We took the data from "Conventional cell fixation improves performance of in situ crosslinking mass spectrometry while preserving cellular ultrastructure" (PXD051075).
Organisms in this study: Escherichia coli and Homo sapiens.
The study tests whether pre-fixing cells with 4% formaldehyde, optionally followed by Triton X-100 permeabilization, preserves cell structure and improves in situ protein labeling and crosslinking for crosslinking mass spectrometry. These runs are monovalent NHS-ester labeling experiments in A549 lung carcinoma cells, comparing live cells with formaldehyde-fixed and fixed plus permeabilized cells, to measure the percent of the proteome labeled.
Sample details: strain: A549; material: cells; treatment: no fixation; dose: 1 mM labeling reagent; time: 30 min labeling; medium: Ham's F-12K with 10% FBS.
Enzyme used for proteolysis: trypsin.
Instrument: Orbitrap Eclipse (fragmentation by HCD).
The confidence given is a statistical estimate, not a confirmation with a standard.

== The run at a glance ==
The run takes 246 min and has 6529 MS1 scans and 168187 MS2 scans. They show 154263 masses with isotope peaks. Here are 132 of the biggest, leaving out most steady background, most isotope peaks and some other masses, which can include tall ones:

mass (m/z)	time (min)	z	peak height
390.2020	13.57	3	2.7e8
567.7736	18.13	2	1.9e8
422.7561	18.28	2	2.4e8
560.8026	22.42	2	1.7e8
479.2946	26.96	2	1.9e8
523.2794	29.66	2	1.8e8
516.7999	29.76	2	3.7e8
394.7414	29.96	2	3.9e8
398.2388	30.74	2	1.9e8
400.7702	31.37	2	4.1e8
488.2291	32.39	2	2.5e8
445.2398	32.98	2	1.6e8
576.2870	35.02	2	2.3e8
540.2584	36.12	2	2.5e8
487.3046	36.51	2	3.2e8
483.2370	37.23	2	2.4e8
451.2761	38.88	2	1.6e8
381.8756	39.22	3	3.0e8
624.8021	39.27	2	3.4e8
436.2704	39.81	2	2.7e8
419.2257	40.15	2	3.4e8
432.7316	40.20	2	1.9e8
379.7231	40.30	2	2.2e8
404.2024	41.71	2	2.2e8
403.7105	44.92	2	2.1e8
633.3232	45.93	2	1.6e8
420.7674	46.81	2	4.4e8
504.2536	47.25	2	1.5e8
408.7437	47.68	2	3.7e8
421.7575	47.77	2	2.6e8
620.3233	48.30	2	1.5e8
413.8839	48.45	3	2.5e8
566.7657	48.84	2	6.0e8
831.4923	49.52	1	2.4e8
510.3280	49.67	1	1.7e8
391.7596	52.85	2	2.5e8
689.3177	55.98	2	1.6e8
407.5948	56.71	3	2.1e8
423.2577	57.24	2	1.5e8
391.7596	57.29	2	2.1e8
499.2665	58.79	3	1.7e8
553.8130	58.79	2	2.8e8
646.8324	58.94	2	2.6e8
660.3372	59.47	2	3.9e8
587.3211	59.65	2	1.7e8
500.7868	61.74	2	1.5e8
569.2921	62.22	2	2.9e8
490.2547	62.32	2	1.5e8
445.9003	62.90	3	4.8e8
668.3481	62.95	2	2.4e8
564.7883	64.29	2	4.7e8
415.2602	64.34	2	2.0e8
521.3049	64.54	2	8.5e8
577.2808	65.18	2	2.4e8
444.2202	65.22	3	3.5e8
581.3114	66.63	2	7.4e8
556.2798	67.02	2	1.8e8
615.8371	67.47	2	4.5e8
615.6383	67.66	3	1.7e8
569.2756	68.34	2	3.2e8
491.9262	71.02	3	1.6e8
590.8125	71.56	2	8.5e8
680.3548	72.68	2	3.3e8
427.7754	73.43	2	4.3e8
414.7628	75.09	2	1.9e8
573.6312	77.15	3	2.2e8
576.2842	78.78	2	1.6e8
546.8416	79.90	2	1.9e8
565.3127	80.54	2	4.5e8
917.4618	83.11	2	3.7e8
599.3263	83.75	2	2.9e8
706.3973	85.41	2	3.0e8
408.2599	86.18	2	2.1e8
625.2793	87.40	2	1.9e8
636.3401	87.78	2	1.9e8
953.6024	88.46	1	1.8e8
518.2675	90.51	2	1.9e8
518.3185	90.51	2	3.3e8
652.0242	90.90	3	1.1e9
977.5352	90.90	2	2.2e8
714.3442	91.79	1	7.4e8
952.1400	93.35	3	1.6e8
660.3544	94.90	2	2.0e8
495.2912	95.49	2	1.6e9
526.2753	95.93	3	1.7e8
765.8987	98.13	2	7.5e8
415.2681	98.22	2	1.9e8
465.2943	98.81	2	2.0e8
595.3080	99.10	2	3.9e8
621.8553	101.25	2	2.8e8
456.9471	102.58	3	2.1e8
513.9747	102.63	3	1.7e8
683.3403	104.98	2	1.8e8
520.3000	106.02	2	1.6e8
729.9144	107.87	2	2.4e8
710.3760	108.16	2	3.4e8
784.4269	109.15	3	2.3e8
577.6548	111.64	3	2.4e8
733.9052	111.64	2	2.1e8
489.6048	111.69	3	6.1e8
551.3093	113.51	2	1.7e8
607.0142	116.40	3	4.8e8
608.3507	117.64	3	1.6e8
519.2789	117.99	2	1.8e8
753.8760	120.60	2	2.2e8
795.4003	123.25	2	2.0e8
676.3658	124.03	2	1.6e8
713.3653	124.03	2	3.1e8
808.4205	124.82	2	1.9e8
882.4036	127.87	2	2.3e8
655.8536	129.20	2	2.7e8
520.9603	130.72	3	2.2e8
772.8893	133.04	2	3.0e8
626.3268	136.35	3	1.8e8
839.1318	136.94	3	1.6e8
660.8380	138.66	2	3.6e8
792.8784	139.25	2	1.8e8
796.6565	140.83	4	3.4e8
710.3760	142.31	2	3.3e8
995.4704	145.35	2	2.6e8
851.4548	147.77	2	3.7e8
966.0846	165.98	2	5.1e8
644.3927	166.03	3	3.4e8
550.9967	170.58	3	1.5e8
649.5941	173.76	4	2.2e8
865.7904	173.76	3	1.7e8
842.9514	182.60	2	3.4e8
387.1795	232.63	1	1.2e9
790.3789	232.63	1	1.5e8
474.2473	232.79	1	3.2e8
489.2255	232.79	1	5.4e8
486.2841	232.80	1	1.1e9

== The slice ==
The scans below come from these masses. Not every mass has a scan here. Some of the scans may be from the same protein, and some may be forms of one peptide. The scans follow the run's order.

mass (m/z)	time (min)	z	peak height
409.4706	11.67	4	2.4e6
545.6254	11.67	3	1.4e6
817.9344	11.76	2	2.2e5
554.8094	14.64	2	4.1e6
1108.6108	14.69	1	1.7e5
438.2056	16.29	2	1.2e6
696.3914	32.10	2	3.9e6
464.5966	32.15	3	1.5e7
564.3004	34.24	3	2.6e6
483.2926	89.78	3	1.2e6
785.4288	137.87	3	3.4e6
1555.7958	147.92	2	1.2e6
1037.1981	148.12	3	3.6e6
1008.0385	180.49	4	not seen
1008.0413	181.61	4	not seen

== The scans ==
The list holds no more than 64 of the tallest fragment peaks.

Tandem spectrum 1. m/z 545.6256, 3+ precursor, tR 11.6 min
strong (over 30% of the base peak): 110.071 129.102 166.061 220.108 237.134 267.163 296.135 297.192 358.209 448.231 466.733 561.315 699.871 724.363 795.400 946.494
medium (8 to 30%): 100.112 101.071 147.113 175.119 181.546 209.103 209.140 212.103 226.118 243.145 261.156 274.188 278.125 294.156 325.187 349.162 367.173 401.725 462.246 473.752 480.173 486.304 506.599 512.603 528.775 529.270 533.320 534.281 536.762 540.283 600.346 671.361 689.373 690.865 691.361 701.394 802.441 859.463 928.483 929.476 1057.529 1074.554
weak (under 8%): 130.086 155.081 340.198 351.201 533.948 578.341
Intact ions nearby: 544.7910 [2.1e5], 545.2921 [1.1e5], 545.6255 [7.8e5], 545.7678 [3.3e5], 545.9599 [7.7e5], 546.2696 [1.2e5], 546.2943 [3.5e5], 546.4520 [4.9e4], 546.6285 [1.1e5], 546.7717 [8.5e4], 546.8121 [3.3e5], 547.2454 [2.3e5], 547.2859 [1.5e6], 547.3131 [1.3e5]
Annotation:
y1 147.113
y2 261.156
y3 358.209
y4 486.304
y5 600.346
y6 701.394
y6^2 351.201
y7 802.441
y7^2 401.725
y8 859.463
y9 946.494
y9^2 473.752
y10 1074.554
y13^2 671.361
y14^2 699.871
y15^3 512.603
b2 237.134
b3 294.156
b5 448.231
b6 561.315
b7 689.373
y1-H2O 129.102
y1-NH3 130.086
y2-H2O 243.145
y3-H2O 340.198
y9-H2O 928.483
y9-NH3 929.476
y10-NH3 1057.529
y10-H2O^2 528.775
y10-NH3^2 529.270
y14-H2O^2 690.865
y14-NH3^2 691.361
a2 209.140
a6 533.320
internal-GP 155.081
internal-PN 212.103
internal-GPGI 325.187
internal-HGPG 349.162
immonium Q 101.071
immonium H 110.071
Leading candidate: VHGPGIQSGTTNKPNK
Posterior probability: 0.99
Runners-up: none
Likely interfering peptide: SAHAGTYEVR, 2+, precursor 545.77. Ions: y1 175.119, y2 274.188, b3 296.135, b4 367.173, y6 724.363, y7 795.400

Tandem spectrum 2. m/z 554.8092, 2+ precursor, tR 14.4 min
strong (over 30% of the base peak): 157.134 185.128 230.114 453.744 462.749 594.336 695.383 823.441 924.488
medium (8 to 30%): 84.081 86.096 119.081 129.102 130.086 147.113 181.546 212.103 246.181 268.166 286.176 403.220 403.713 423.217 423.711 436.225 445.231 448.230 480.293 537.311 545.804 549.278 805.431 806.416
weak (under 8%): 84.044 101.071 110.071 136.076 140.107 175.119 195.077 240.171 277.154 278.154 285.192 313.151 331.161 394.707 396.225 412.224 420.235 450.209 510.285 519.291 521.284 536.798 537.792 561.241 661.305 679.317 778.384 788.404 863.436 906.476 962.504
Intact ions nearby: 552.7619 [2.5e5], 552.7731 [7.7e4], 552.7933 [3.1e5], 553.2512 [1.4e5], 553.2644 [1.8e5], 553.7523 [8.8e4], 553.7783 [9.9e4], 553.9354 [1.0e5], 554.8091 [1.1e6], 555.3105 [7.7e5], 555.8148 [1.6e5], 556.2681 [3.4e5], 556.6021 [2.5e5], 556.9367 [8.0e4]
Annotation:
y1 147.113
y2 246.181
y4 480.293
y5 537.311
y6 594.336
y7 695.383
y8 823.441
y8^2 412.224
y9 924.488
y9^2 462.749
y10^2 519.291
b2 185.128
b3 286.176
b9 863.436
b10 962.504
y1-H2O 129.102
y1-NH3 130.086
y8-H2O 805.431
y8-NH3 806.416
y8-H2O^2 403.220
y8-NH3^2 403.713
y9-H2O 906.476
y9-H2O^2 453.744
y10-H2O^2 510.285
b3-H2O 268.166
b4-H2O 396.225
b9-H2O^2 423.217
b9-NH3^2 423.711
a2 157.134
prec-H2O^2 545.804
internal-GGP 212.103
internal-TQ 230.114
internal-TGGP 313.151
internal-TQT 331.161
immonium Q-NH3 84.044
immonium K-NH3 84.081
immonium L/I 86.096
immonium Q 101.071
immonium H 110.071
Leading candidate: ALTQTGGPHVK
Posterior probability: 0.99
Runners-up: none

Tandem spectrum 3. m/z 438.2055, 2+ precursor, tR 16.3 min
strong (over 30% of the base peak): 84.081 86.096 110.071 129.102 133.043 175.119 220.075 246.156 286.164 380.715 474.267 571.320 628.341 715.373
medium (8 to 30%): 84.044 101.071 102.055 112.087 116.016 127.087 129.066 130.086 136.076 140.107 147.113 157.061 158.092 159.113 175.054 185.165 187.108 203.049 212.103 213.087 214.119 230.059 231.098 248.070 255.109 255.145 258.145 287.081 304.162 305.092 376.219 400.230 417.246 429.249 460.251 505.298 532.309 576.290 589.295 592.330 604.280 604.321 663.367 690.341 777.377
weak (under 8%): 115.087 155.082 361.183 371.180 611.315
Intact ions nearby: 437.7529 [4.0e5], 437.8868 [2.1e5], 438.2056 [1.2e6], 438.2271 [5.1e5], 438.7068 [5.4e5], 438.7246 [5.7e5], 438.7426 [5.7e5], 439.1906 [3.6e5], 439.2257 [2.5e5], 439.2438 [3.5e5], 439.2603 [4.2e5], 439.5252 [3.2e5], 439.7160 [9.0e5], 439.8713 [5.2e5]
Annotation:
y1 175.119
y2 304.162
y3 417.246
y4 474.267
y5 571.320
y5^2 286.164
y6 628.341
y7 715.373
b2 248.070
b3 305.092
y1-NH3 158.092
y6-NH3 611.315
b2-H2O 230.059
b3-H2O 287.081
a1 133.043
a2 220.075
internal-GP-CO 127.087
internal-GP 155.082
internal-GPG 212.103
immonium E-H2O 84.044
immonium L/I 86.096
immonium E 102.055
immonium R-NH3 112.087
Leading candidate: C[+57.0215]SGPGLER
Posterior probability: 0.99
Runners-up: none
Likely interfering peptide: VSTEVDAR, 2+, precursor 438.72. Ions: b2 187.108, y2 246.156, y3 361.183, y4 460.251, y5 589.295, y6 690.341, y7 777.377

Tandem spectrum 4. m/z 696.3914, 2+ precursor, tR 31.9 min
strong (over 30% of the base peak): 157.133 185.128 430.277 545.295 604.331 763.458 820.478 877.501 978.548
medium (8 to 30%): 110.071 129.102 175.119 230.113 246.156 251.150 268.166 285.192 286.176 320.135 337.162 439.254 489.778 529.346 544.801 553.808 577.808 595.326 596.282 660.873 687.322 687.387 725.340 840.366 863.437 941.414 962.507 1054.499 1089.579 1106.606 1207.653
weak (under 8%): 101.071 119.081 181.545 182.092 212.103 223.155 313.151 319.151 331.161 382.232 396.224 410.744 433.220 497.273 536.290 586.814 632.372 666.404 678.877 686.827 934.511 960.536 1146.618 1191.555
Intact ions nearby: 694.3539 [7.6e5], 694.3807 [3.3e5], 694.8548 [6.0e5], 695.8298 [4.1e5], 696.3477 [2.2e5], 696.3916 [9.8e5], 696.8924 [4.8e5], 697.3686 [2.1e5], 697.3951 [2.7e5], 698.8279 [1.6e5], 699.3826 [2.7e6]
Against scan 2, the neutral mass is about 283.16 Da heavier. Shared peaks include scan 2's b2, b3, b9 and b10. Shifted by that mass: scan 2's y1 to 430.277 (y3 here), y2 to 529.346 (y4 here), y4 to 763.458 (y6 here), y5 to 820.478 (y7 here), y6 to 877.501 (y8 here).
Annotation:
y1 175.119
y2 246.156
y3 430.277
y4 529.346
y5 666.404
y6 763.458
y6^2 382.232
y7 820.478
y7^2 410.744
y8 877.501
y8^2 439.254
y9 978.548
y9^2 489.778
y10 1106.606
y10^2 553.808
y11 1207.653
y11^2 604.331
y12^2 660.873
b2 185.128
b3 286.176
b9 863.437
b10 962.507
b11 1146.618
y9-H2O 960.536
y10-NH3 1089.579
y10-H2O^2 544.801
y10-NH3^2 545.295
y11-H2O^2 595.326
b3-H2O 268.166
b4-H2O 396.224
b5-H2O 497.273
a2 157.133
a10 934.511
prec-H2O^2 687.387
internal-GGP 212.103
internal-TQ 230.113
internal-TGGP 313.151
internal-TQT 331.161
immonium Q 101.071
immonium H 110.071
Leading candidate: ALTQTGGPHVK[+56.0262]AR
Posterior probability: 0.90
Runners-up: none

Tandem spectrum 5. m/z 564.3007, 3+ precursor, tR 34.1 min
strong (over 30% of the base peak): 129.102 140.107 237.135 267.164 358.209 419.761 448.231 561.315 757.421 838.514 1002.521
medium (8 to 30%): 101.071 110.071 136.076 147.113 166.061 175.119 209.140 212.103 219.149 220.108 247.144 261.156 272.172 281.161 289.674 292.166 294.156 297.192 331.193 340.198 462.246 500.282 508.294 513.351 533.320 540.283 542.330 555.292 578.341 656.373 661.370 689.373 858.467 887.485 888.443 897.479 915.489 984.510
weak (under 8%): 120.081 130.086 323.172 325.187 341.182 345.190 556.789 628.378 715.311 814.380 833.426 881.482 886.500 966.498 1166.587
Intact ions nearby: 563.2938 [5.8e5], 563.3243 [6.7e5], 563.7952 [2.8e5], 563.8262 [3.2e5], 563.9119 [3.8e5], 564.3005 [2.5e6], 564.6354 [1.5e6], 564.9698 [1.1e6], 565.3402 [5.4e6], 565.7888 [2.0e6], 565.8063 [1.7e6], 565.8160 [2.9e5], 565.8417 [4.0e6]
Against scan 1, the neutral mass is about 56.03 Da heavier. The peaks in common include scan 1's b2, b3, b5, b6, b7, y1, y2 and y3. Moved by the same mass: that scan's y4 to 542.330, y5 to 656.373, y6 to 757.421, y7 to 858.467, y8 to 915.489.
Annotation:
y1 147.113
y2 261.156
y3 358.209
y4 542.330
y5 656.373
y6 757.421
y7 858.467
y8 915.489
y9 1002.521
b2 237.135
b3 294.156
b5 448.231
b6 561.315
b6^2 281.161
b7 689.373
b7^2 345.190
b9 833.426
y1-H2O 129.102
y1-NH3 130.086
y3-H2O 340.198
y3-NH3 341.182
y8-H2O 897.479
y9-H2O 984.510
y10-H2O^2 556.789
a2 209.140
a6 533.320
internal-PN 212.103
internal-GPGI 325.187
immonium Q 101.071
immonium H 110.071
Leading candidate: VHGPGIQSGTTNK[+56.0262]PNK
Posterior probability: 0.90
Runners-up: none

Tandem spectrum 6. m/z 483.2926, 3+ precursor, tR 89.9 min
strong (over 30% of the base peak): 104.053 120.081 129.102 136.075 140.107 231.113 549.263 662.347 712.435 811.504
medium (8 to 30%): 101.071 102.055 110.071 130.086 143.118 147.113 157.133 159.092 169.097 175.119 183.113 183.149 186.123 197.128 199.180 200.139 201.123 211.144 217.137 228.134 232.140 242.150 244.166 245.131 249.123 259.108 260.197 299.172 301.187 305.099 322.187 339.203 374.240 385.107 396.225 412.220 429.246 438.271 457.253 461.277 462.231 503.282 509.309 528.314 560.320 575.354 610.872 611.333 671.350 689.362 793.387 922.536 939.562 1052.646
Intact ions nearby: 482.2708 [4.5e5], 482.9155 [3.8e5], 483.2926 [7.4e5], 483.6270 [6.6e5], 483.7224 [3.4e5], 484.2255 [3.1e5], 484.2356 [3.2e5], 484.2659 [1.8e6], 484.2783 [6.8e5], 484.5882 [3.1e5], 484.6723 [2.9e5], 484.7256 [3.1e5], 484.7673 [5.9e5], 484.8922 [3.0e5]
Annotation:
y1 147.113
y2 244.166
y3 301.187
y4 429.246
y5 528.314
y6 712.435
y7 811.504
y8 939.562
y9 1052.646
y10^2 575.354
y11^2 610.872
b3 228.134
b4 299.172
b5 396.225
b6 509.309
y1-H2O 129.102
y1-NH3 130.086
y4-NH3 412.220
y8-NH3 922.536
a2 101.071
a3 200.139
internal-PLQ 339.203
internal-PLQV 438.271
Leading candidate: AGVAPLQVK[+56.0262]VQGPK
Posterior probability: 0.90
Runners-up: none

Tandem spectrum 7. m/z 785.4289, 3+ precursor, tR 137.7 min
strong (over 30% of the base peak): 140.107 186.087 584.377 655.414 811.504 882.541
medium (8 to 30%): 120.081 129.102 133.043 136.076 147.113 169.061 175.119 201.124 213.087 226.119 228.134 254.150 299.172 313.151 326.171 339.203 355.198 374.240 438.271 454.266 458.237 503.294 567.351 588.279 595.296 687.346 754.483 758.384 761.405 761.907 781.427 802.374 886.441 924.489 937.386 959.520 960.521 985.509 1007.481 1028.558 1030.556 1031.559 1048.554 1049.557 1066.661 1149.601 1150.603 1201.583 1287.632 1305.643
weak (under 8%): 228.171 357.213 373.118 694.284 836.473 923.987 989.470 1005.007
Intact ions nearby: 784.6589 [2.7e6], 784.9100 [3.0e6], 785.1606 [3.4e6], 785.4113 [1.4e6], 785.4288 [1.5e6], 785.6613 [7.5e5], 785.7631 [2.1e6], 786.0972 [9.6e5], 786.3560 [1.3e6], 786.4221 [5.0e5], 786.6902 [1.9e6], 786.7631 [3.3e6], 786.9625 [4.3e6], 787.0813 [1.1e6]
Annotation:
y1 147.113
y3 374.240
y5 584.377
y6 655.414
y7 754.483
y8 811.504
y9 882.541
y10 1066.661
y19^2 1028.558
b2 186.087
b3 299.172
b7 758.384
b8 886.441
b9 985.509
b11 1201.583
y1-H2O 129.102
y2-H2O 228.171
y3-NH3 357.213
y5-NH3 567.351
b2-NH3 169.061
internal-PQ 226.119
internal-NL 228.134
internal-PQS 313.151
internal-LPQ 339.203
internal-PLQV 438.271
internal-PQSFQ 588.279
internal-PQSFQV 687.346
immonium F 120.081
Leading candidate: ANLPQSFQVDTSK[+56.0262]AGVAPLQVK
Posterior probability: 0.90
Runners-up: none

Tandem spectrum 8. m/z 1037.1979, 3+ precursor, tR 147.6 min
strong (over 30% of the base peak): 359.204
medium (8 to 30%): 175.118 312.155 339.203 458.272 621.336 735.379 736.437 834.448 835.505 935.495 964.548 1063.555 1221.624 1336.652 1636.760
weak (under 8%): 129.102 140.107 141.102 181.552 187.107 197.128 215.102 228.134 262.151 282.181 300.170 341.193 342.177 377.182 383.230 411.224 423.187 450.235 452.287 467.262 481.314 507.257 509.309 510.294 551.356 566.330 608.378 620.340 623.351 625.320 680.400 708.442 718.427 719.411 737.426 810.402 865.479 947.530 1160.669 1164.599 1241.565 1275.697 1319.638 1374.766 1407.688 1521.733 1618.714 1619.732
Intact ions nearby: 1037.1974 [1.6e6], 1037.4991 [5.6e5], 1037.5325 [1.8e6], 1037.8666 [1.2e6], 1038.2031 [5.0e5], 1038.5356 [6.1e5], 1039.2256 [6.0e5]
Annotation:
y1 175.118
y2 262.151
y3 359.204
y4 458.272
y5 621.336
y6 735.379
y7 834.448
y8 935.495
y9 1063.555
y10 1164.599
y11 1221.624
y12 1336.652
y13 1407.688
y14 1521.733
y15 1636.760
b2 228.134
b5 566.330
b6 623.351
b7 736.437
b8 835.505
b9 964.548
b11 1160.669
b12 1275.697
b13 1374.766
b14^2 737.426
y3-H2O 341.193
y3-NH3 342.177
y15-NH3 1619.732
b7-H2O 718.427
b7-NH3 719.411
b9-NH3 947.530
a7 708.442
internal-VD-CO 187.107
internal-PV 197.128
internal-VD 215.102
internal-PK[+56.0262] 282.181
internal-PVD 312.155
internal-GPK[+56.0262] 339.203
internal-VNY 377.182
internal-PVDV 411.224
internal-PK[+56.0262]GL 452.287
internal-QGPK[+56.0262] 467.262
internal-PVDVV 510.294
internal-PK[+56.0262]GLV 551.356
internal-PVDVVD 625.320
internal-PK[+56.0262]GLVE 680.400
Leading candidate: VQGPK[+56.0262]GLVEPVDVVDNADGTQTVNYVPSR
Posterior probability: 0.90
Runners-up: none

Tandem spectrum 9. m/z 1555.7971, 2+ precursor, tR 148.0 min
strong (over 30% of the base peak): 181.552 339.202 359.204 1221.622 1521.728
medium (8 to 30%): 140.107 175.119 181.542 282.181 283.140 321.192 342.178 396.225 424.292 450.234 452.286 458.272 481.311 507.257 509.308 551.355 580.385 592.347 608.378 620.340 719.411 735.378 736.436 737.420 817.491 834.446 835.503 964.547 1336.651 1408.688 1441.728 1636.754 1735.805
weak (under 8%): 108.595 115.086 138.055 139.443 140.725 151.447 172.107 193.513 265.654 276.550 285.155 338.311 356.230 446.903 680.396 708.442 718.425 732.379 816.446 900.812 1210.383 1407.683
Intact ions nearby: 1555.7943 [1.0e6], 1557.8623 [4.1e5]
Annotation:
y1 175.119
y3 359.204
y4 458.272
y6 735.378
y7 834.446
y11 1221.622
y12 1336.651
y13 1407.683
y14 1521.728
y15 1636.754
y27^2 1441.728
b3 285.155
b7 736.436
b8 835.503
b9 964.547
b14^2 737.420
y3-NH3 342.178
b7-H2O 718.425
b7-NH3 719.411
b8-H2O 817.491
a7 708.442
internal-PK[+56.0262] 282.181
internal-QGP 283.140
internal-GPK[+56.0262] 339.202
internal-GPK[+56.0262]G 396.225
internal-PK[+56.0262]GL 452.286
internal-PK[+56.0262]GLV 551.355
internal-PK[+56.0262]GLVE 680.396
y13+i 1408.688
Leading candidate: VQGPK[+56.0262]GLVEPVDVVDNADGTQTVNYVPSR at M+1
Posterior probability: 0.90
Runners-up: none

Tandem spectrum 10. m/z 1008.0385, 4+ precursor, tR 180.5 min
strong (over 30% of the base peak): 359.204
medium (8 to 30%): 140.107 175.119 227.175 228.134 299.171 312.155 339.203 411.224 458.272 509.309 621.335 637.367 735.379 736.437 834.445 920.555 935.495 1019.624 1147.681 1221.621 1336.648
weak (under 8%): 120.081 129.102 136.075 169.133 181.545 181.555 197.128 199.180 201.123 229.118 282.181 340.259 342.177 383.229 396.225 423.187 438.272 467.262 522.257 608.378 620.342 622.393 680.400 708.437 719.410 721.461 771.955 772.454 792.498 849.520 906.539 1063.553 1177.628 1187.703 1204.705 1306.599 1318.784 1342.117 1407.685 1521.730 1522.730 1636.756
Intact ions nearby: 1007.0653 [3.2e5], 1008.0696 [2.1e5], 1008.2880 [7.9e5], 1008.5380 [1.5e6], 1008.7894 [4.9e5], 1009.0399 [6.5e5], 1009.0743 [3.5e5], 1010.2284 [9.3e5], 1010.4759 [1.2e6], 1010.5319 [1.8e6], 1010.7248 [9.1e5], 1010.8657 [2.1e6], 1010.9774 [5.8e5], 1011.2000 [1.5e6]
Compared with scan 8, this peptide measures about 919.55 Da heavier. Shared peaks include scan 8's y7, y8, y9, y11, y12, y13, y14 and y15. Shifted by that mass: scan 8's b2 to 1147.681 (b11 here).
Annotation:
y1 175.119
y3 359.204
y4 458.272
y5 621.335
y6 735.379
y7 834.445
y8 935.495
y9 1063.553
y11 1221.621
y12 1336.648
y13 1407.685
y14 1521.730
y15 1636.756
b3 228.134
b4 299.171
b5 396.225
b6 509.309
b7 637.367
b8 736.437
b9 920.555
b10 1019.624
b11 1147.681
b12 1204.705
b15^2 771.955
y3-NH3 342.177
b7-NH3 620.342
b8-NH3 719.410
a8 708.437
internal-PV-CO 169.133
internal-PV 197.128
internal-TV 201.123
internal-VE 229.118
internal-PK[+56.0262] 282.181
internal-PVD 312.155
internal-PLQ 339.203
internal-PVDV 411.224
internal-PLQV 438.272
internal-QGPK[+56.0262] 467.262
internal-PLQVK[+56.0262] 622.393
internal-PK[+56.0262]GLVE 680.400
internal-PLQVK[+56.0262]V 721.461
immonium Y 136.075
b15^2+i 772.454
y14+i 1522.730
Leading candidate: AGVAPLQVK[+56.0262]VQGPK[+56.0262]GLVEPVDVVDNADGTQTVNYVPSR
Posterior probability: 0.90
Runners-up: none

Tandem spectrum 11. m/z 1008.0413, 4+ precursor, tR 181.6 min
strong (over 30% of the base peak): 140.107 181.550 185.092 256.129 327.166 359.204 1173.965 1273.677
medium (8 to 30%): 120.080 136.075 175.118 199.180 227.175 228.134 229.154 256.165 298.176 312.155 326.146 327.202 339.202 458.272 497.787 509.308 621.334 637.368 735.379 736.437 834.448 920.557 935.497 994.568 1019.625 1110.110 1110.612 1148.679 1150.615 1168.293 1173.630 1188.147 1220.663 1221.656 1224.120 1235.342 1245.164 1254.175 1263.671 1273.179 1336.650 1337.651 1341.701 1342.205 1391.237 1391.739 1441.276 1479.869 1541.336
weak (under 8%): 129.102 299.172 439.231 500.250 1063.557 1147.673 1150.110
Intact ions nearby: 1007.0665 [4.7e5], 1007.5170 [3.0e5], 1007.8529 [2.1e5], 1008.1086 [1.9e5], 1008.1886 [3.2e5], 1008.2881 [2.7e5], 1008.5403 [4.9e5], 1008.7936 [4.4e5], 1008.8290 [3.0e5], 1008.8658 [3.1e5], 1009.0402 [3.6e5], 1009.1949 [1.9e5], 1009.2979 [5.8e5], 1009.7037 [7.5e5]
Annotation:
y1 175.118
y3 359.204
y4 458.272
y5 621.334
y6 735.379
y7 834.448
y8 935.497
y9 1063.557
y12 1336.650
b3 228.134
b4 299.172
b6 509.308
b7 637.368
b8 736.437
b9 920.557
b10 1019.625
internal-PVD 312.155
internal-PLQ 339.202
immonium Y 136.075
y12+i 1337.651
Leading candidate: AGVAPLQVK[+56.0262]VQGPK[+56.0262]GLVEPVDVVDNADGTQTVNYVPSR
Posterior probability: 0.40
Runners-up: none

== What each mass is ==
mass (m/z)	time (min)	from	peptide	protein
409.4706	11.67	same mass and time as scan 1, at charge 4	VHGPGIQSGTTNKPNK	FLNA
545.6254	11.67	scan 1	VHGPGIQSGTTNKPNK	FLNA
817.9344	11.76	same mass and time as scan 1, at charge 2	VHGPGIQSGTTNKPNK	FLNA
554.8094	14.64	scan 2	ALTQTGGPHVK	FLNA
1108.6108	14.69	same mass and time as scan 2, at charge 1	ALTQTGGPHVK	FLNA
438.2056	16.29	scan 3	C[+57.0215]SGPGLER	FLNA
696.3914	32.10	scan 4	ALTQTGGPHVK[+56.0262]AR	FLNA
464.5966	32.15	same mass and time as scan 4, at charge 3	ALTQTGGPHVK[+56.0262]AR	FLNA
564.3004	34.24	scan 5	VHGPGIQSGTTNK[+56.0262]PNK	FLNA
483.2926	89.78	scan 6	AGVAPLQVK[+56.0262]VQGPK	FLNA
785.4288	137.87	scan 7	ANLPQSFQVDTSK[+56.0262]AGVAPLQVK	FLNA
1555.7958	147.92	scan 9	VQGPK[+56.0262]GLVEPVDVVDNADGTQTVNYVPSR at M+1	FLNA
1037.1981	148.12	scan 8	VQGPK[+56.0262]GLVEPVDVVDNADGTQTVNYVPSR	FLNA
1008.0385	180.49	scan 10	AGVAPLQVK[+56.0262]VQGPK[+56.0262]GLVEPVDVVDNADGTQTVNYVPSR	FLNA
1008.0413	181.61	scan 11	AGVAPLQVK[+56.0262]VQGPK[+56.0262]GLVEPVDVVDNADGTQTVNYVPSR (only a guess)	FLNA, if the peptide is right

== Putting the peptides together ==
- Scans 1, 2, 3, 4, 5, 6, 7, 8, 9 and 10: 8 peptides of Filamin-A (FLNA, P21333). These scans cover residues 1165-1172, 1284-1296, 1360-1375 and 1465-1515 of its 2647 residues. Scan 11 may belong here too.